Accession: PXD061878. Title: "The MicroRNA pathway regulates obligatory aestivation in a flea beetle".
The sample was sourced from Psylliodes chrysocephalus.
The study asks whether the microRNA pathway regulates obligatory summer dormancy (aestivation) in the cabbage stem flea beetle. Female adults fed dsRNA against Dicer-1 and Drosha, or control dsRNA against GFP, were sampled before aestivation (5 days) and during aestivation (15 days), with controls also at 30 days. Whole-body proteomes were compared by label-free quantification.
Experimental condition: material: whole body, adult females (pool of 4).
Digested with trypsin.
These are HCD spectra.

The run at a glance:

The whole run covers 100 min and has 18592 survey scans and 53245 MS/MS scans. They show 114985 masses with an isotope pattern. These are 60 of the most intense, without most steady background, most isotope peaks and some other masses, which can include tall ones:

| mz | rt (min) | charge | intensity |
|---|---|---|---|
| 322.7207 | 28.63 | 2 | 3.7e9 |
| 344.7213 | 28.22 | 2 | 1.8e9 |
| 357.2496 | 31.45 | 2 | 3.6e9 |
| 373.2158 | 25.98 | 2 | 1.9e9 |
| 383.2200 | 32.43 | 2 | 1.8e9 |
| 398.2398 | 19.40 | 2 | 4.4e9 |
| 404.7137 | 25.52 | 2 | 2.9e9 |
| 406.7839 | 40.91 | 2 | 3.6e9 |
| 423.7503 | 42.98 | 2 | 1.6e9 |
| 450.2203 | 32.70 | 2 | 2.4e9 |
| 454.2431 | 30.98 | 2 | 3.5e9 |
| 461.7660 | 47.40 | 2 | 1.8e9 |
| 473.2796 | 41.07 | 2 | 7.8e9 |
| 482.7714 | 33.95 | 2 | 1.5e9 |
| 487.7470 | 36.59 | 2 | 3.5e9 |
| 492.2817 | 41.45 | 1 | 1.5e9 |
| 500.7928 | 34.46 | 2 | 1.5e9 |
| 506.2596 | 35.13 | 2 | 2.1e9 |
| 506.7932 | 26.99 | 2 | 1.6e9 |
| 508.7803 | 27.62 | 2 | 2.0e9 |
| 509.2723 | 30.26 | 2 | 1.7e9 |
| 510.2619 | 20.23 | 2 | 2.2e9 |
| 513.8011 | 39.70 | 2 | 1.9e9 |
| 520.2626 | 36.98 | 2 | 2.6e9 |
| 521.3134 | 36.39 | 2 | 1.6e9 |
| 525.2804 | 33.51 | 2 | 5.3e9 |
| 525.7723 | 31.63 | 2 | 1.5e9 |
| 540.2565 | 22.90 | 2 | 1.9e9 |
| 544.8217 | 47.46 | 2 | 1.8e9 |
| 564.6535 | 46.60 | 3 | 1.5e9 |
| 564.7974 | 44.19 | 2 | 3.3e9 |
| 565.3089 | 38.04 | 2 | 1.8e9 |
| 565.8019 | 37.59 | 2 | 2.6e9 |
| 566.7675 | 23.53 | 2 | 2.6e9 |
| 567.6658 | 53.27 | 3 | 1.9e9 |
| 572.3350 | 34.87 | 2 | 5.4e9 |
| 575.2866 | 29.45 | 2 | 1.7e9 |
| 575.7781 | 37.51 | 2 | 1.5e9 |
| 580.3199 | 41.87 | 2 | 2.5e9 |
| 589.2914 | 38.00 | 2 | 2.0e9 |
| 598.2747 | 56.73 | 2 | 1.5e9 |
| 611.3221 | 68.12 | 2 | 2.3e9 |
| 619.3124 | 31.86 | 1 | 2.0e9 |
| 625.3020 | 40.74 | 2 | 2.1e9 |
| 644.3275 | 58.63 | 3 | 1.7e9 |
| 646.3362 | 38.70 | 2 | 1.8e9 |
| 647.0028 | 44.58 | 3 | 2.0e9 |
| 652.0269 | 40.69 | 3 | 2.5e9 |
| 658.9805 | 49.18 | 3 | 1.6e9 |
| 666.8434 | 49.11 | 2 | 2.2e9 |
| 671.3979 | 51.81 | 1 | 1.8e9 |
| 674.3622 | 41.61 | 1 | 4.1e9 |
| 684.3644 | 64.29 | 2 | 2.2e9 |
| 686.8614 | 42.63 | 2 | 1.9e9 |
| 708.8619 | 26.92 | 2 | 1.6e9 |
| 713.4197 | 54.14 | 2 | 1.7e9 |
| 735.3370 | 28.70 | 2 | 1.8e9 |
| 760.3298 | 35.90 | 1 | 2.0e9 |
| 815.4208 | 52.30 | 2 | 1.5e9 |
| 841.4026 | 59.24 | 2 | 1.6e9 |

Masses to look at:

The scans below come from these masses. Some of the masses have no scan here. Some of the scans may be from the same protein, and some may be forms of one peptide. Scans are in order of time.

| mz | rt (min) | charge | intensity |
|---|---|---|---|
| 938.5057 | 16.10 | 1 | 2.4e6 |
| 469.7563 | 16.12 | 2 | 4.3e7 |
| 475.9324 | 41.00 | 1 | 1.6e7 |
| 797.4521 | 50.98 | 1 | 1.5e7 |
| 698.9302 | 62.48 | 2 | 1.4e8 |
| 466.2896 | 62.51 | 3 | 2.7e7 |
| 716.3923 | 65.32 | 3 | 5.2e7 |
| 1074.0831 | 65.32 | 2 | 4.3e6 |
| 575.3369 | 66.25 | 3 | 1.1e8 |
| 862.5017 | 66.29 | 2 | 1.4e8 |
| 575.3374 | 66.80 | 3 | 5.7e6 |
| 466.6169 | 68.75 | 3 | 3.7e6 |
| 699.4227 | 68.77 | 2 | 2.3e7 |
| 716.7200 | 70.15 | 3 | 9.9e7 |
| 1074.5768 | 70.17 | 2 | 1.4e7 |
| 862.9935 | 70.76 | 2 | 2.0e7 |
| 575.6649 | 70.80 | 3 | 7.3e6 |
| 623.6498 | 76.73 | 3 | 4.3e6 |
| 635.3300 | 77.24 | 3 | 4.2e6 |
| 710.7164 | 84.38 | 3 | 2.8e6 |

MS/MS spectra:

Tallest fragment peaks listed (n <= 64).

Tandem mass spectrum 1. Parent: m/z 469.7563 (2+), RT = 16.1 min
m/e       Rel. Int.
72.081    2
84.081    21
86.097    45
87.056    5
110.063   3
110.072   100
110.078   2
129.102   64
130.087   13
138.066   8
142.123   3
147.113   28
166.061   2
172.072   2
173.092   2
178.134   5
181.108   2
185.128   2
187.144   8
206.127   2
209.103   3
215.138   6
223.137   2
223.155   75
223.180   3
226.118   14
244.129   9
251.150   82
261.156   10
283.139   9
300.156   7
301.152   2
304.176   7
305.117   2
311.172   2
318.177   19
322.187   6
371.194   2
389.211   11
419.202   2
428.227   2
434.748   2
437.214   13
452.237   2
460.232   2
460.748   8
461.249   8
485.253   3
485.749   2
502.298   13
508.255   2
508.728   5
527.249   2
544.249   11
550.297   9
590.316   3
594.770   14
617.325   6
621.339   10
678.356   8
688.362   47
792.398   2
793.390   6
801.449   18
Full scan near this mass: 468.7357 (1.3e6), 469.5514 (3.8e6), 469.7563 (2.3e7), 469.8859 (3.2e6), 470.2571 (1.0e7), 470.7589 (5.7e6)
Marked peaks: 147.11 (y1 +K), 261.16 (y2 +N), 318.18 (y3 +G), 389.21 (y4 +A), 502.30 (y5 +L), 617.33 (y6 +D), 688.36 (y7 +A), 801.45 (y8 +L), 251.15 (b2 +HL), 322.19 (b3 +A), 437.21 (b4 +D), 550.30 (b5 +L), 621.34 (b6 +A), 311.17 (b6++), 678.36 (b7 +G), 792.40 (b8 +N), 129.10 (y1-H2O), 130.09 (y1-NH3), 244.13 (y2-NH3), 301.15 (y3-NH3), 304.18 (b3-H2O), 419.20 (b4-H2O), 223.16 (a2), 460.75 (prec-H2O++), 172.07 (internal GN), 185.13 (internal LA), 300.16 (internal LAD), 371.19 (internal ADLA), 84.08 (imm(K-NH3)), 86.10 (imm(L/I)), 87.06 (imm(N)), 110.07 (imm(H)), 461.25 (prec-H2O++ isotope)
Rank 1: HLADLAGNK
Probability correct: 0.99
Source protein: Enolase (PSYICH_LOCUS12029, A0A9P0GK15)

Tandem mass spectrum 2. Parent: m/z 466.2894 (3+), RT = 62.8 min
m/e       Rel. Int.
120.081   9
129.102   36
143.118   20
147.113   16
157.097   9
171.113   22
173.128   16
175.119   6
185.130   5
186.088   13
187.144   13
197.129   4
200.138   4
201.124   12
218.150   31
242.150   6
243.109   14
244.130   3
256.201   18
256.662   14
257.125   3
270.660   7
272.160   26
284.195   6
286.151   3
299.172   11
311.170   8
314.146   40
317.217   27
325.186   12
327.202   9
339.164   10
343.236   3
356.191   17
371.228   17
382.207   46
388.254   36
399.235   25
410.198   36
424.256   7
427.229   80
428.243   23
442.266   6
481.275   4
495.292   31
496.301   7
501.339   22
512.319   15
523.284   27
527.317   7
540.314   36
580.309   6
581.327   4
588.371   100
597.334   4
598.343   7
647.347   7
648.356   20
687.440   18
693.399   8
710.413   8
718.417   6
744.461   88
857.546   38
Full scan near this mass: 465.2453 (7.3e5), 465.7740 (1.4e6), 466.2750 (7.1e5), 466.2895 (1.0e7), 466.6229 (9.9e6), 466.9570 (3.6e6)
Marked peaks: 147.11 (y1 +K), 218.15 (y2 +A), 317.22 (y3 +V), 388.25 (y4 +A), 501.34 (y5 +L), 588.37 (y6 +S), 687.44 (y7 +V), 744.46 (y8 +G), 857.55 (y9 +L), 171.11 (b2 +LG), 242.15 (b3 +A), 356.19 (b4 +N), 427.23 (b5 +A), 540.31 (b6 +I), 710.41 (b8 +LG), 129.10 (y1-H2O), 200.14 (y2-H2O), 201.12 (y2-NH3), 371.23 (y4-NH3), 339.16 (b4-NH3), 523.28 (b6-NH3), 693.40 (b8-NH3), 143.12 (a2), 399.24 (a5), 512.32 (a6), 157.10 (internal GV), 185.13 (internal AI), 186.09 (internal AN), 243.11 (internal GAN), 244.13 (internal GVS), 257.13 (internal ANA), 272.16 (internal SLA), 284.20 (internal ILG), 299.17 (internal NAI), 314.15 (internal GANA)
Rank 1: LGANAILGVSLAVAK
Probability correct: 0.99
Source protein: Enolase (PSYICH_LOCUS12029, A0A9P0GK15)

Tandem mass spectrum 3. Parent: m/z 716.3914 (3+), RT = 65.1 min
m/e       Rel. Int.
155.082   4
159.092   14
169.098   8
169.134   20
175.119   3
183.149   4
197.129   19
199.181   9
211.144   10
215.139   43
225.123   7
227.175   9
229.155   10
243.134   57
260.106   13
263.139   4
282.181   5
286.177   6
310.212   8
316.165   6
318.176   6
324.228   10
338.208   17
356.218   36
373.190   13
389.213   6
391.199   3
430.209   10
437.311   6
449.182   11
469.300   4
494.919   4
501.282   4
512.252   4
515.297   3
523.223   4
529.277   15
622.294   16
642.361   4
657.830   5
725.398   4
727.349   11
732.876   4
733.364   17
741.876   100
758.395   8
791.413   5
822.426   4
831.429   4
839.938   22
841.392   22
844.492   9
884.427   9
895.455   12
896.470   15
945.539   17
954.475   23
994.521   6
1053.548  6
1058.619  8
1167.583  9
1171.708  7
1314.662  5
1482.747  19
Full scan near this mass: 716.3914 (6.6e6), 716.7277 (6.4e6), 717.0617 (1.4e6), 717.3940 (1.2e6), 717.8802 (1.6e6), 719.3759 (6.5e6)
Marked peaks: 318.18 (y3 +GNK), 389.21 (y4 +A), 727.35 (y8), 841.39 (y9 +N), 954.48 (y10 +I), 1053.55 (y11 +V), 1167.58 (y12 +N), 1314.66 (y13 +F), 657.83 (y13++), 1482.75 (y15 +PA), 741.88 (y15++), 791.41 (y16++ +V), 839.94 (y17++ +P), 896.47 (y18++ +L), 243.13 (b2 +EI), 356.22 (b3 +I), 469.30 (b4 +L), 732.88 (y15-H2O++), 733.36 (y15-NH3++), 831.43 (y17-NH3++), 225.12 (b2-H2O), 338.21 (b3-H2O), 215.14 (a2), 169.10 (internal PA), 169.13 (internal PV-CO), 183.15 (internal LP-CO), 197.13 (internal PV), 199.18 (internal II-CO), 211.14 (internal LP), 227.18 (internal II), 310.21 (internal LPV), 316.17 (internal PAF), 324.23 (internal ILP), 430.21 (internal PAFN), 437.31 (internal IILP), 529.28 (internal PAFNV), 642.36 (internal PAFNVI)
Rank 1: EIILPVPAFNVINGGSHAGNK
Probability correct: 0.99
Source protein: Enolase (PSYICH_LOCUS12029, A0A9P0GK15)

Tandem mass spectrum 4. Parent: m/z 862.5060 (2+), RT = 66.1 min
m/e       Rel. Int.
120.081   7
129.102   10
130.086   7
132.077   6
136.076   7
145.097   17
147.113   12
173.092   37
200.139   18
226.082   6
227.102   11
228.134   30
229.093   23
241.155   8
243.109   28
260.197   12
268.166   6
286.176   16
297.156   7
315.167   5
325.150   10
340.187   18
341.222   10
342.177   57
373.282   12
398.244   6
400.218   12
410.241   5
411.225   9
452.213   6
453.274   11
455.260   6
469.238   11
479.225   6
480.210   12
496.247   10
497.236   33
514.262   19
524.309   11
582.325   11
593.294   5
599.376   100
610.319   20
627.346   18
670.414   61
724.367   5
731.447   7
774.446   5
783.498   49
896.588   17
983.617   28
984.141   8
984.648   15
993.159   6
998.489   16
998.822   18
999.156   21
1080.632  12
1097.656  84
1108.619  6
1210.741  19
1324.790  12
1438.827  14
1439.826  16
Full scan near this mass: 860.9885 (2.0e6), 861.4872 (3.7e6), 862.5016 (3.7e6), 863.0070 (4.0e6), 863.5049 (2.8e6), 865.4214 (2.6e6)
Marked peaks: 147.11 (y1 +K), 260.20 (y2 +I), 373.28 (y3 +L), 599.38 (y5 +PE), 670.41 (y6 +A), 783.50 (y7 +I), 896.59 (y8 +I), 983.62 (y9 +S), 1097.66 (y10 +N), 1210.74 (y11 +I), 1324.79 (y12 +N), 1438.83 (y13 +N), 173.09 (b2 +TA), 286.18 (b3 +I), 400.22 (b4 +N), 514.26 (b5 +N), 627.35 (b6 +I), 129.10 (y1-H2O), 130.09 (y1-NH3), 1080.63 (y10-NH3), 268.17 (b3-H2O), 496.25 (b5-H2O), 497.24 (b5-NH3), 610.32 (b6-NH3), 724.37 (b7-NH3), 145.10 (a2), 200.14 (internal IN-CO), 227.10 (internal PE), 228.13 (internal IN), 229.09 (internal NN), 297.16 (internal INS-H2O), 315.17 (internal INS), 340.19 (internal PEL), 342.18 (internal INN), 411.23 (internal IAPE), 453.27 (internal PELI), 455.26 (internal INNI), 1439.83 (y13 isotope)
Rank 1: TAINNINSIIAPELIK
Probability correct: 0.99
Source protein: Enolase (PSYICH_LOCUS12029, A0A9P0GK15)

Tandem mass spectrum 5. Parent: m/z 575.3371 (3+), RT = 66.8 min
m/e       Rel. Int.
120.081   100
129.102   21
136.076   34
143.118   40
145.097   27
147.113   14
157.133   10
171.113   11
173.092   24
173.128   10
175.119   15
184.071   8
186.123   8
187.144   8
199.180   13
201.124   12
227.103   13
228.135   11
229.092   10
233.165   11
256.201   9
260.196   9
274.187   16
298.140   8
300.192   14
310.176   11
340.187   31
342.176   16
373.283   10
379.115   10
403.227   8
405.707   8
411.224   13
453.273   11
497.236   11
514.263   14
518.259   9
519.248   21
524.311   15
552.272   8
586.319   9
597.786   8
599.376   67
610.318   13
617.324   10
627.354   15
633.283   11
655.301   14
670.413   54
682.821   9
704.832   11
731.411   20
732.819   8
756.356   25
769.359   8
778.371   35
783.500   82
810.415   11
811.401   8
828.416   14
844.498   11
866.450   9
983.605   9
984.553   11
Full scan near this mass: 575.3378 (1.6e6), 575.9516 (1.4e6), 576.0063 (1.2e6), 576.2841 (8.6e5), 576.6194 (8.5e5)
The same neutral mass as scan 4, at another charge. The peaks in common include scan 4's b6, y1, y2, y3, y5, y6, y7 and y9.
Marked peaks: 147.11 (y1 +K), 260.20 (y2 +I), 373.28 (y3 +L), 187.14 (y3++), 599.38 (y5 +PE), 300.19 (y5++), 670.41 (y6 +A), 783.50 (y7 +I), 983.61 (y9 +SI), 173.09 (b2 +TA), 514.26 (b5 +INN), 627.35 (b6 +I), 828.42 (b8 +NS), 129.10 (y1-H2O), 497.24 (b5-NH3), 610.32 (b6-NH3), 810.42 (b8-H2O), 811.40 (b8-NH3), 145.10 (a2), 298.14 (internal APE), 340.19 (internal PEL), 342.18 (internal INN), 411.22 (internal IAPE), 453.27 (internal PELI)
Rank 1: TAINNINSIIAPELIK
Probability correct: 0.99
Source protein: Enolase (PSYICH_LOCUS12029, A0A9P0GK15)

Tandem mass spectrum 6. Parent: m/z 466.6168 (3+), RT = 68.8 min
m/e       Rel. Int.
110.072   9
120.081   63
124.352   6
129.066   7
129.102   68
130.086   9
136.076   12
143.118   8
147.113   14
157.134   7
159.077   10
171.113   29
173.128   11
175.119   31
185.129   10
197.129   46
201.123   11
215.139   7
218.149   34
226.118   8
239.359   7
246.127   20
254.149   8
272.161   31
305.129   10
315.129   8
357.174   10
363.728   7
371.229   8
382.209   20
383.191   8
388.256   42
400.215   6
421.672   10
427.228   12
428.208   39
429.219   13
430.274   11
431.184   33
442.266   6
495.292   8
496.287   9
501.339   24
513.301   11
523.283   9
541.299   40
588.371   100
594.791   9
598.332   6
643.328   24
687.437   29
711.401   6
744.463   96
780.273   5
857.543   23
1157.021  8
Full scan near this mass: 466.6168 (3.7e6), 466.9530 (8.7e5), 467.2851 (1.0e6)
Compared with scan 2, this peptide measures about 0.98 Da heavier. The peaks in common include that scan's y1, y2, y4, y5, y6, y7, y8 and y9. Shifted by that mass: scan 2's b4 to 357.17, b5 to 428.21, b6 to 541.30, b8 to 711.40.
Marked peaks: 147.11 (y1 +K), 218.15 (y2 +A), 388.26 (y4 +AV), 501.34 (y5 +L), 588.37 (y6 +S), 687.44 (y7 +V), 744.46 (y8 +G), 857.54 (y9 +L), 171.11 (b2 +LG), 357.17 (b4 +AN(deam)), 428.21 (b5 +A), 541.30 (b6 +I), 711.40 (b8 +LG), 129.10 (y1-H2O), 130.09 (y1-NH3), 201.12 (y2-NH3), 371.23 (y4-NH3), 363.73 (y8-H2O++), 523.28 (b6-H2O), 143.12 (a2), 513.30 (a6), 129.07 (internal GA), 157.13 (internal AI-CO), 185.13 (internal AI), 254.15 (internal SLA-H2O), 272.16 (internal SLA), 315.13 (internal GAN(deam)A)
Rank 1: LGAN(deam)AILGVSLAVAK
Probability correct: 0.95
Source protein: Enolase (PSYICH_LOCUS12029, A0A9P0GK15)

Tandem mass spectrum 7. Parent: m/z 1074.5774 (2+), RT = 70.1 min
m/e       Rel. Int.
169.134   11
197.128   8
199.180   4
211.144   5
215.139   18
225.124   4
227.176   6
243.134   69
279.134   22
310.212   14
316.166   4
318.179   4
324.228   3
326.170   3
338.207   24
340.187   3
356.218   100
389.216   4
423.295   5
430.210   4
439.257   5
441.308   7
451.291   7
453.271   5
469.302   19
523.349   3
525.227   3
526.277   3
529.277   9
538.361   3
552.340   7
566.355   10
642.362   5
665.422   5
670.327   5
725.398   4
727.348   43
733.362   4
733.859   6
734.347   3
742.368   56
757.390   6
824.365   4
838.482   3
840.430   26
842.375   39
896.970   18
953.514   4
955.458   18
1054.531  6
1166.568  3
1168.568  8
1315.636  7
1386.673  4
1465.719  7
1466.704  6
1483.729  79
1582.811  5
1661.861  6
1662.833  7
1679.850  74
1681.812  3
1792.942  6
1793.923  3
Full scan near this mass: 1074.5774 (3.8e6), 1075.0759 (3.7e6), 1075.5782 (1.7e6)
Relative to scan 3, the neutral mass is about 0.99 Da heavier. Recurring here: scan 3's b2, b3, b4, y3, y4 and y8. Moved by the same mass: that scan's y9 to 842.38, y10 to 955.46, y11 to 1054.53, y12 to 1168.57, y13 to 1315.64.
Marked peaks: 318.18 (y3 +GNK), 389.22 (y4 +A), 526.28 (y5 +H), 670.33 (y7 +GS), 727.35 (y8 +G), 842.38 (y9 +N(deam)), 955.46 (y10 +I), 1054.53 (y11 +V), 1168.57 (y12 +N), 1315.64 (y13 +F), 1386.67 (y14 +A), 1483.73 (y15 +P), 742.37 (y15++), 1582.81 (y16 +V), 1679.85 (y17 +P), 840.43 (y17++), 1792.94 (y18 +L), 896.97 (y18++), 953.51 (y19++ +I), 243.13 (b2 +EI), 356.22 (b3 +I), 469.30 (b4 +L), 566.36 (b5 +P), 665.42 (b6 +V), 824.37 (y9-H2O), 1465.72 (y15-H2O), 1466.70 (y15-NH3), 733.36 (y15-H2O++), 733.86 (y15-NH3++), 1662.83 (y17-NH3), 225.12 (b2-H2O), 338.21 (b3-H2O), 451.29 (b4-H2O), 215.14 (a2), 441.31 (a4), 538.36 (a5), 169.13 (internal PV-CO), 197.13 (internal PV), 199.18 (internal II-CO), 211.14 (internal LP), 227.18 (internal II), 310.21 (internal LPV), 316.17 (internal PAF), 324.23 (internal ILP), 423.30 (internal ILPV), 430.21 (internal PAFN), 529.28 (internal PAFNV), 642.36 (internal PAFNVI)
Rank 1: EIILPVPAFNVIN(deam)GGSHAGNK
Probability correct: 0.99
Source protein: Enolase (PSYICH_LOCUS12029, A0A9P0GK15)

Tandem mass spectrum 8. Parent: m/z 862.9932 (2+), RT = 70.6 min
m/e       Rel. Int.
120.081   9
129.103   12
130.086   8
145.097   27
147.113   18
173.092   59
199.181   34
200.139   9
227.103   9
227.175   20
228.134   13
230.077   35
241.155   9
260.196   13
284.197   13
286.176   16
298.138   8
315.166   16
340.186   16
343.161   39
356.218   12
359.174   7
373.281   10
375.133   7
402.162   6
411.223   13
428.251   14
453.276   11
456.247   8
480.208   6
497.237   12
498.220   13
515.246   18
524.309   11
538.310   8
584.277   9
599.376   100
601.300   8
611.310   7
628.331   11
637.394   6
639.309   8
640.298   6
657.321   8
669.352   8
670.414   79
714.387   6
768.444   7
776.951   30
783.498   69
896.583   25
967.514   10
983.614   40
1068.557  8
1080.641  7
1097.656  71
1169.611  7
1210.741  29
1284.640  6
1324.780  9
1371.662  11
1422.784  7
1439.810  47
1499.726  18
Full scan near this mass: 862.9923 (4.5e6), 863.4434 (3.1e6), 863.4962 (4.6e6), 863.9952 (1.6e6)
Against scan 4, this peptide measures about 0.97 Da heavier. Recurring here: scan 4's y5, y6, y7, y8, y9, y10, y11 and y12. Moved by the same mass: scan 4's b5 to 515.25, b6 to 628.33, y13 to 1439.81.
Marked peaks: 147.11 (y1 +K), 260.20 (y2 +I), 373.28 (y3 +L), 599.38 (y5 +PE), 670.41 (y6 +A), 783.50 (y7 +I), 896.58 (y8 +I), 983.61 (y9 +S), 1097.66 (y10 +N), 1210.74 (y11 +I), 1324.78 (y12 +N), 1439.81 (y13 +N(deam)), 776.95 (y14++ +I), 173.09 (b2 +TA), 286.18 (b3 +I), 515.25 (b5 +N(deam)N), 628.33 (b6 +I), 129.10 (y1-H2O), 130.09 (y1-NH3), 1422.78 (y13-NH3), 768.44 (y14-NH3++), 497.24 (b5-H2O), 498.22 (b5-NH3), 611.31 (b6-NH3), 145.10 (a2), 199.18 (internal II-CO), 200.14 (internal NI-CO), 227.10 (internal PE), 227.18 (internal II), 228.13 (internal NI), 230.08 (internal N(deam)N), 298.14 (internal APE), 315.17 (internal INS), 340.19 (internal PEL), 343.16 (internal IN(deam)N), 356.22 (internal ELI), 411.22 (internal IAPE), 428.25 (internal INSI), 456.25 (internal IN(deam)NI)
Rank 1: TAIN(deam)NINSIIAPELIK
Probability correct: 0.95
Source protein: Enolase (PSYICH_LOCUS12029, A0A9P0GK15)

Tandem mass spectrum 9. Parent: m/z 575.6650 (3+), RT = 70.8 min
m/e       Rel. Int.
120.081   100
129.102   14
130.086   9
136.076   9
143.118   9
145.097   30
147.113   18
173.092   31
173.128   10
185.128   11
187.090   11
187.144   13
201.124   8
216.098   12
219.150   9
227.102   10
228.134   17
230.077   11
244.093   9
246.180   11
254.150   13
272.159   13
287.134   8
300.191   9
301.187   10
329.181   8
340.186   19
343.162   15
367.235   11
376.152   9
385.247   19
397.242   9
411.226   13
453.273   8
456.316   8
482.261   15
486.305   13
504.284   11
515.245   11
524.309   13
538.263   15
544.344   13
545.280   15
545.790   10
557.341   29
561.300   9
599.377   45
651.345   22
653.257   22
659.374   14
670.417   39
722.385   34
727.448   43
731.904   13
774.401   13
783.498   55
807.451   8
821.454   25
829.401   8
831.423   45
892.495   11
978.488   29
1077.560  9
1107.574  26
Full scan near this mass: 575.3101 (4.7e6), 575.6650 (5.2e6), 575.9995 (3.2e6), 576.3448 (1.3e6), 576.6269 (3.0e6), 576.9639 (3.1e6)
The same neutral mass as scan 8, at another charge and at about the same time. A modification may sit on another residue here, which would move the fragments between the two sites. Shared peaks include scan 8's b2, b5, y1, y5, y6 and y7.
Marked peaks: 147.11 (y1 +K), 187.14 (y3++ +LI), 599.38 (y5 +PE), 300.19 (y5++), 670.42 (y6 +A), 783.50 (y7 +I), 173.09 (b2 +TA), 515.25 (b5 +INN(deam)), 829.40 (b8 +INS), 129.10 (y1-H2O), 130.09 (y1-NH3), 145.10 (a2), 340.19 (internal PEL), 343.16 (internal INN(deam)), 385.25 (internal SIIA), 411.23 (internal IAPE), 453.27 (internal PELI)
Rank 1: TAINN(deam)INSIIAPELIK
Probability correct: 0.55
Also possible: TAIN(deam)NINSIIAPELIK (confidence 0.40)
Localization is not certain.
Source protein: Enolase (PSYICH_LOCUS12029, A0A9P0GK15)

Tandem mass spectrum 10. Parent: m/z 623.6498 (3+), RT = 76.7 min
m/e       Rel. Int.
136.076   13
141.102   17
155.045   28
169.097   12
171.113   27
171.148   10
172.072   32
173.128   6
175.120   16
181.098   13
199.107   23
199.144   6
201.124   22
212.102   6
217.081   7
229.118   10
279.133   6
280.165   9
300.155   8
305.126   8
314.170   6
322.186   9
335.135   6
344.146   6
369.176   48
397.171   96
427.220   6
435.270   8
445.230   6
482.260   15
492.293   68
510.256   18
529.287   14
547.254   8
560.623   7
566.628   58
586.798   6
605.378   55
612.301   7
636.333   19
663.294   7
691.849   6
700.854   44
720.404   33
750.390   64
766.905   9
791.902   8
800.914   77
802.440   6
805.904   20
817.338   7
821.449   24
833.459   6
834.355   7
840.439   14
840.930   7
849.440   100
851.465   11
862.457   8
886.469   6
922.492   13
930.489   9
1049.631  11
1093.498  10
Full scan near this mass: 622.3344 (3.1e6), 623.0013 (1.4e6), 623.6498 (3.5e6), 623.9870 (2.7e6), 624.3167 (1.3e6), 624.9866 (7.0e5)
Marked peaks: 175.12 (y1 +R), 322.19 (y2 +F), 435.27 (y3 +L), 492.29 (y4 +G), 605.38 (y5 +L), 720.40 (y6 +D), 821.45 (y7 +T), 922.49 (y8 +T), 586.80 (y10++ +D(na)L), 636.33 (y11++ +V), 700.85 (y12++ +E), 750.39 (y13++ +V), 800.91 (y14++ +T), 849.44 (y15++ +P), 566.63 (y15+++), 172.07 (b2 +GN), 834.36 (b8), 691.85 (y12-H2O++), 791.90 (y14-H2O++), 840.44 (y15-H2O++), 840.93 (y15-NH3++), 155.05 (b2-NH3), 817.34 (b8-NH3), 171.11 (internal LG), 173.13 (internal TV-CO), 181.10 (internal PT-H2O), 199.11 (internal PT), 201.12 (internal TV), 212.10 (internal NP), 217.08 (internal TD), 229.12 (internal VE), 427.22 (internal PTVE), 663.29 (internal PTVEVD(na))
Rank 1: GNPTVEVDLTTDLGLFR, carrying a sodium ion in place of a proton (+21.982 Da) at an undetermined site
Probability correct: 0.90
Source protein: Enolase (PSYICH_LOCUS12029, A0A9P0GK15)

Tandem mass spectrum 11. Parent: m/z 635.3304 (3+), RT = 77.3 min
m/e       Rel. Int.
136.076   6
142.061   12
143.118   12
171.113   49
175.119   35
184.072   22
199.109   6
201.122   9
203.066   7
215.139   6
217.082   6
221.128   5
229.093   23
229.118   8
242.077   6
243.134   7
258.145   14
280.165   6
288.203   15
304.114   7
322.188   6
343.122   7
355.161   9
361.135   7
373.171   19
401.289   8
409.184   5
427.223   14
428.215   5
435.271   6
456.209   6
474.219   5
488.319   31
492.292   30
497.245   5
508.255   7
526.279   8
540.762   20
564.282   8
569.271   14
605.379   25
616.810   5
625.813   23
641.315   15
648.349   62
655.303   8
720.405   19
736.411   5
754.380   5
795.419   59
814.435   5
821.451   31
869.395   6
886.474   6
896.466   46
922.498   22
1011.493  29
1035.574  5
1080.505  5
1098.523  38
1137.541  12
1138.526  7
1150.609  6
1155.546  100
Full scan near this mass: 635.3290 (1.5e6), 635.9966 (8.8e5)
Compared with scan 10, the neutral mass is about 35.04 Da heavier. The peaks in common include scan 10's y1, y2, y3, y4, y5, y6, y7 and y8. Shifted by that mass: scan 10's b8 to 869.40.
Marked peaks: 175.12 (y1 +R), 322.19 (y2 +F), 435.27 (y3 +L), 492.29 (y4 +G), 605.38 (y5 +L), 720.41 (y6 +D), 821.45 (y7 +T), 922.50 (y8 +T), 1035.57 (y9 +L), 1150.61 (y10 +D), 229.09 (b2 +(cam)-GN), 655.30 (b6), 754.38 (b7 +V), 869.40 (b8 +D), 886.47 (y16-H2O++), 409.18 (b4-H2O), 508.26 (b5-H2O), 641.32 (internal PTVEVD)
Rank 1: (cam)-GNPTVEVDLTTDLGLFR
Probability correct: 0.70
Also possible: anything else (confidence 0.30)
Source protein: Enolase (PSYICH_LOCUS12029, A0A9P0GK15), if the peptide is right

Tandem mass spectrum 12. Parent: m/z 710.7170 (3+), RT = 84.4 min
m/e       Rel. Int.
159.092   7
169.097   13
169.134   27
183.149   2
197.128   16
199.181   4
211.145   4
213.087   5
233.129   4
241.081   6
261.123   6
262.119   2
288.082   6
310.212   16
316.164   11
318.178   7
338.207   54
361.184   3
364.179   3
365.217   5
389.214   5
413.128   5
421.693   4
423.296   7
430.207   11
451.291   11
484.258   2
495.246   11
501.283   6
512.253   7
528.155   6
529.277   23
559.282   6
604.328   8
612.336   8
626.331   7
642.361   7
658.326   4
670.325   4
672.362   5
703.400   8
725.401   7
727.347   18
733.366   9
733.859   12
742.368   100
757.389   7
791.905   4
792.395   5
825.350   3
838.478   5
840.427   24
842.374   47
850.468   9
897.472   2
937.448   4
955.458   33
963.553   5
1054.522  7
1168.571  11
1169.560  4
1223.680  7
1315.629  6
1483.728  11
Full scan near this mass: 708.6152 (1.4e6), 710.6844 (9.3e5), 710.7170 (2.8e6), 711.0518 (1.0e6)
Marked peaks: 318.18 (y3 +GNK), 389.21 (y4 +A), 670.33 (y7 +GSH), 727.35 (y8 +G), 364.18 (y8++), 937.45 (y10 +IN(-nh3)), 733.37 (y15++), 338.21 (b3-H2O), 451.29 (b4-H2O)
Rank 1: EIILPVPAFNVIN(-nh3)GGSHAGNK
Probability correct: 0.30
Also possible: EIILPVPAFN(-nh3)VINGGSHAGNK (confidence 0.05); anything else (confidence 0.65)
Localization is not certain.
Source protein: Enolase (PSYICH_LOCUS12029, A0A9P0GK15), if the peptide is right

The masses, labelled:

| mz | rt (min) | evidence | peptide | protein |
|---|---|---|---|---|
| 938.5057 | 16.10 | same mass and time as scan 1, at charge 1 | HLADLAGNK | Enolase (A0A9P0GK15) |
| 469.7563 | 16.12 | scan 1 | HLADLAGNK | Enolase (A0A9P0GK15) |
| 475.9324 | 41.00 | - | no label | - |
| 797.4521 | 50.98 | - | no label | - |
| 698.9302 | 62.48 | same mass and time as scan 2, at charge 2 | LGANAILGVSLAVAK | Enolase (A0A9P0GK15) |
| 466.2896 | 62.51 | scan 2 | LGANAILGVSLAVAK | Enolase (A0A9P0GK15) |
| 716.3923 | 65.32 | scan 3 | EIILPVPAFNVINGGSHAGNK | Enolase (A0A9P0GK15) |
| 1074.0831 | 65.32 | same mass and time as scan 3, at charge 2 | EIILPVPAFNVINGGSHAGNK | Enolase (A0A9P0GK15) |
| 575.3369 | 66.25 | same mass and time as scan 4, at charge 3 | TAINNINSIIAPELIK | Enolase (A0A9P0GK15) |
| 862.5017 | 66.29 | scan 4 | TAINNINSIIAPELIK | Enolase (A0A9P0GK15) |
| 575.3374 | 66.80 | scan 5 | TAINNINSIIAPELIK | Enolase (A0A9P0GK15) |
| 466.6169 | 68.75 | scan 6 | LGAN(deam)AILGVSLAVAK | Enolase (A0A9P0GK15) |
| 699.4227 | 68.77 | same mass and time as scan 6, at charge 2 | LGAN(deam)AILGVSLAVAK | Enolase (A0A9P0GK15) |
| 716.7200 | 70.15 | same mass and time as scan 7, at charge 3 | EIILPVPAFNVIN(deam)GGSHAGNK | Enolase (A0A9P0GK15) |
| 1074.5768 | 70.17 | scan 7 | EIILPVPAFNVIN(deam)GGSHAGNK | Enolase (A0A9P0GK15) |
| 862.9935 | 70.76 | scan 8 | TAIN(deam)NINSIIAPELIK | Enolase (A0A9P0GK15) |
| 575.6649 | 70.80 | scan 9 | TAINN(deam)INSIIAPELIK (site uncertain) | Enolase (A0A9P0GK15) |
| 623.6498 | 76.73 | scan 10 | GNPTVEVDLTTDLGLFR, carrying a sodium ion in place of a proton (+21.982 Da) at an undetermined site | Enolase (A0A9P0GK15) |
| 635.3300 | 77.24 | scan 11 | (cam)-GNPTVEVDLTTDLGLFR (uncertain) | Enolase (A0A9P0GK15), if the peptide is right |
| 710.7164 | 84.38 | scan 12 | EIILPVPAFNVIN(-nh3)GGSHAGNK (only a guess) | Enolase (A0A9P0GK15), if the peptide is right |

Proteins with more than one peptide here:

- Scans 1, 2, 3, 4, 5, 6, 7, 8, 9 and 10: 5 peptides of Enolase (PSYICH_LOCUS12029, A0A9P0GK15). These scans cover residues 82-98, 130-145, 172-186 and 199-228 of its 499 residues. Scans 11 and 12 may belong here too.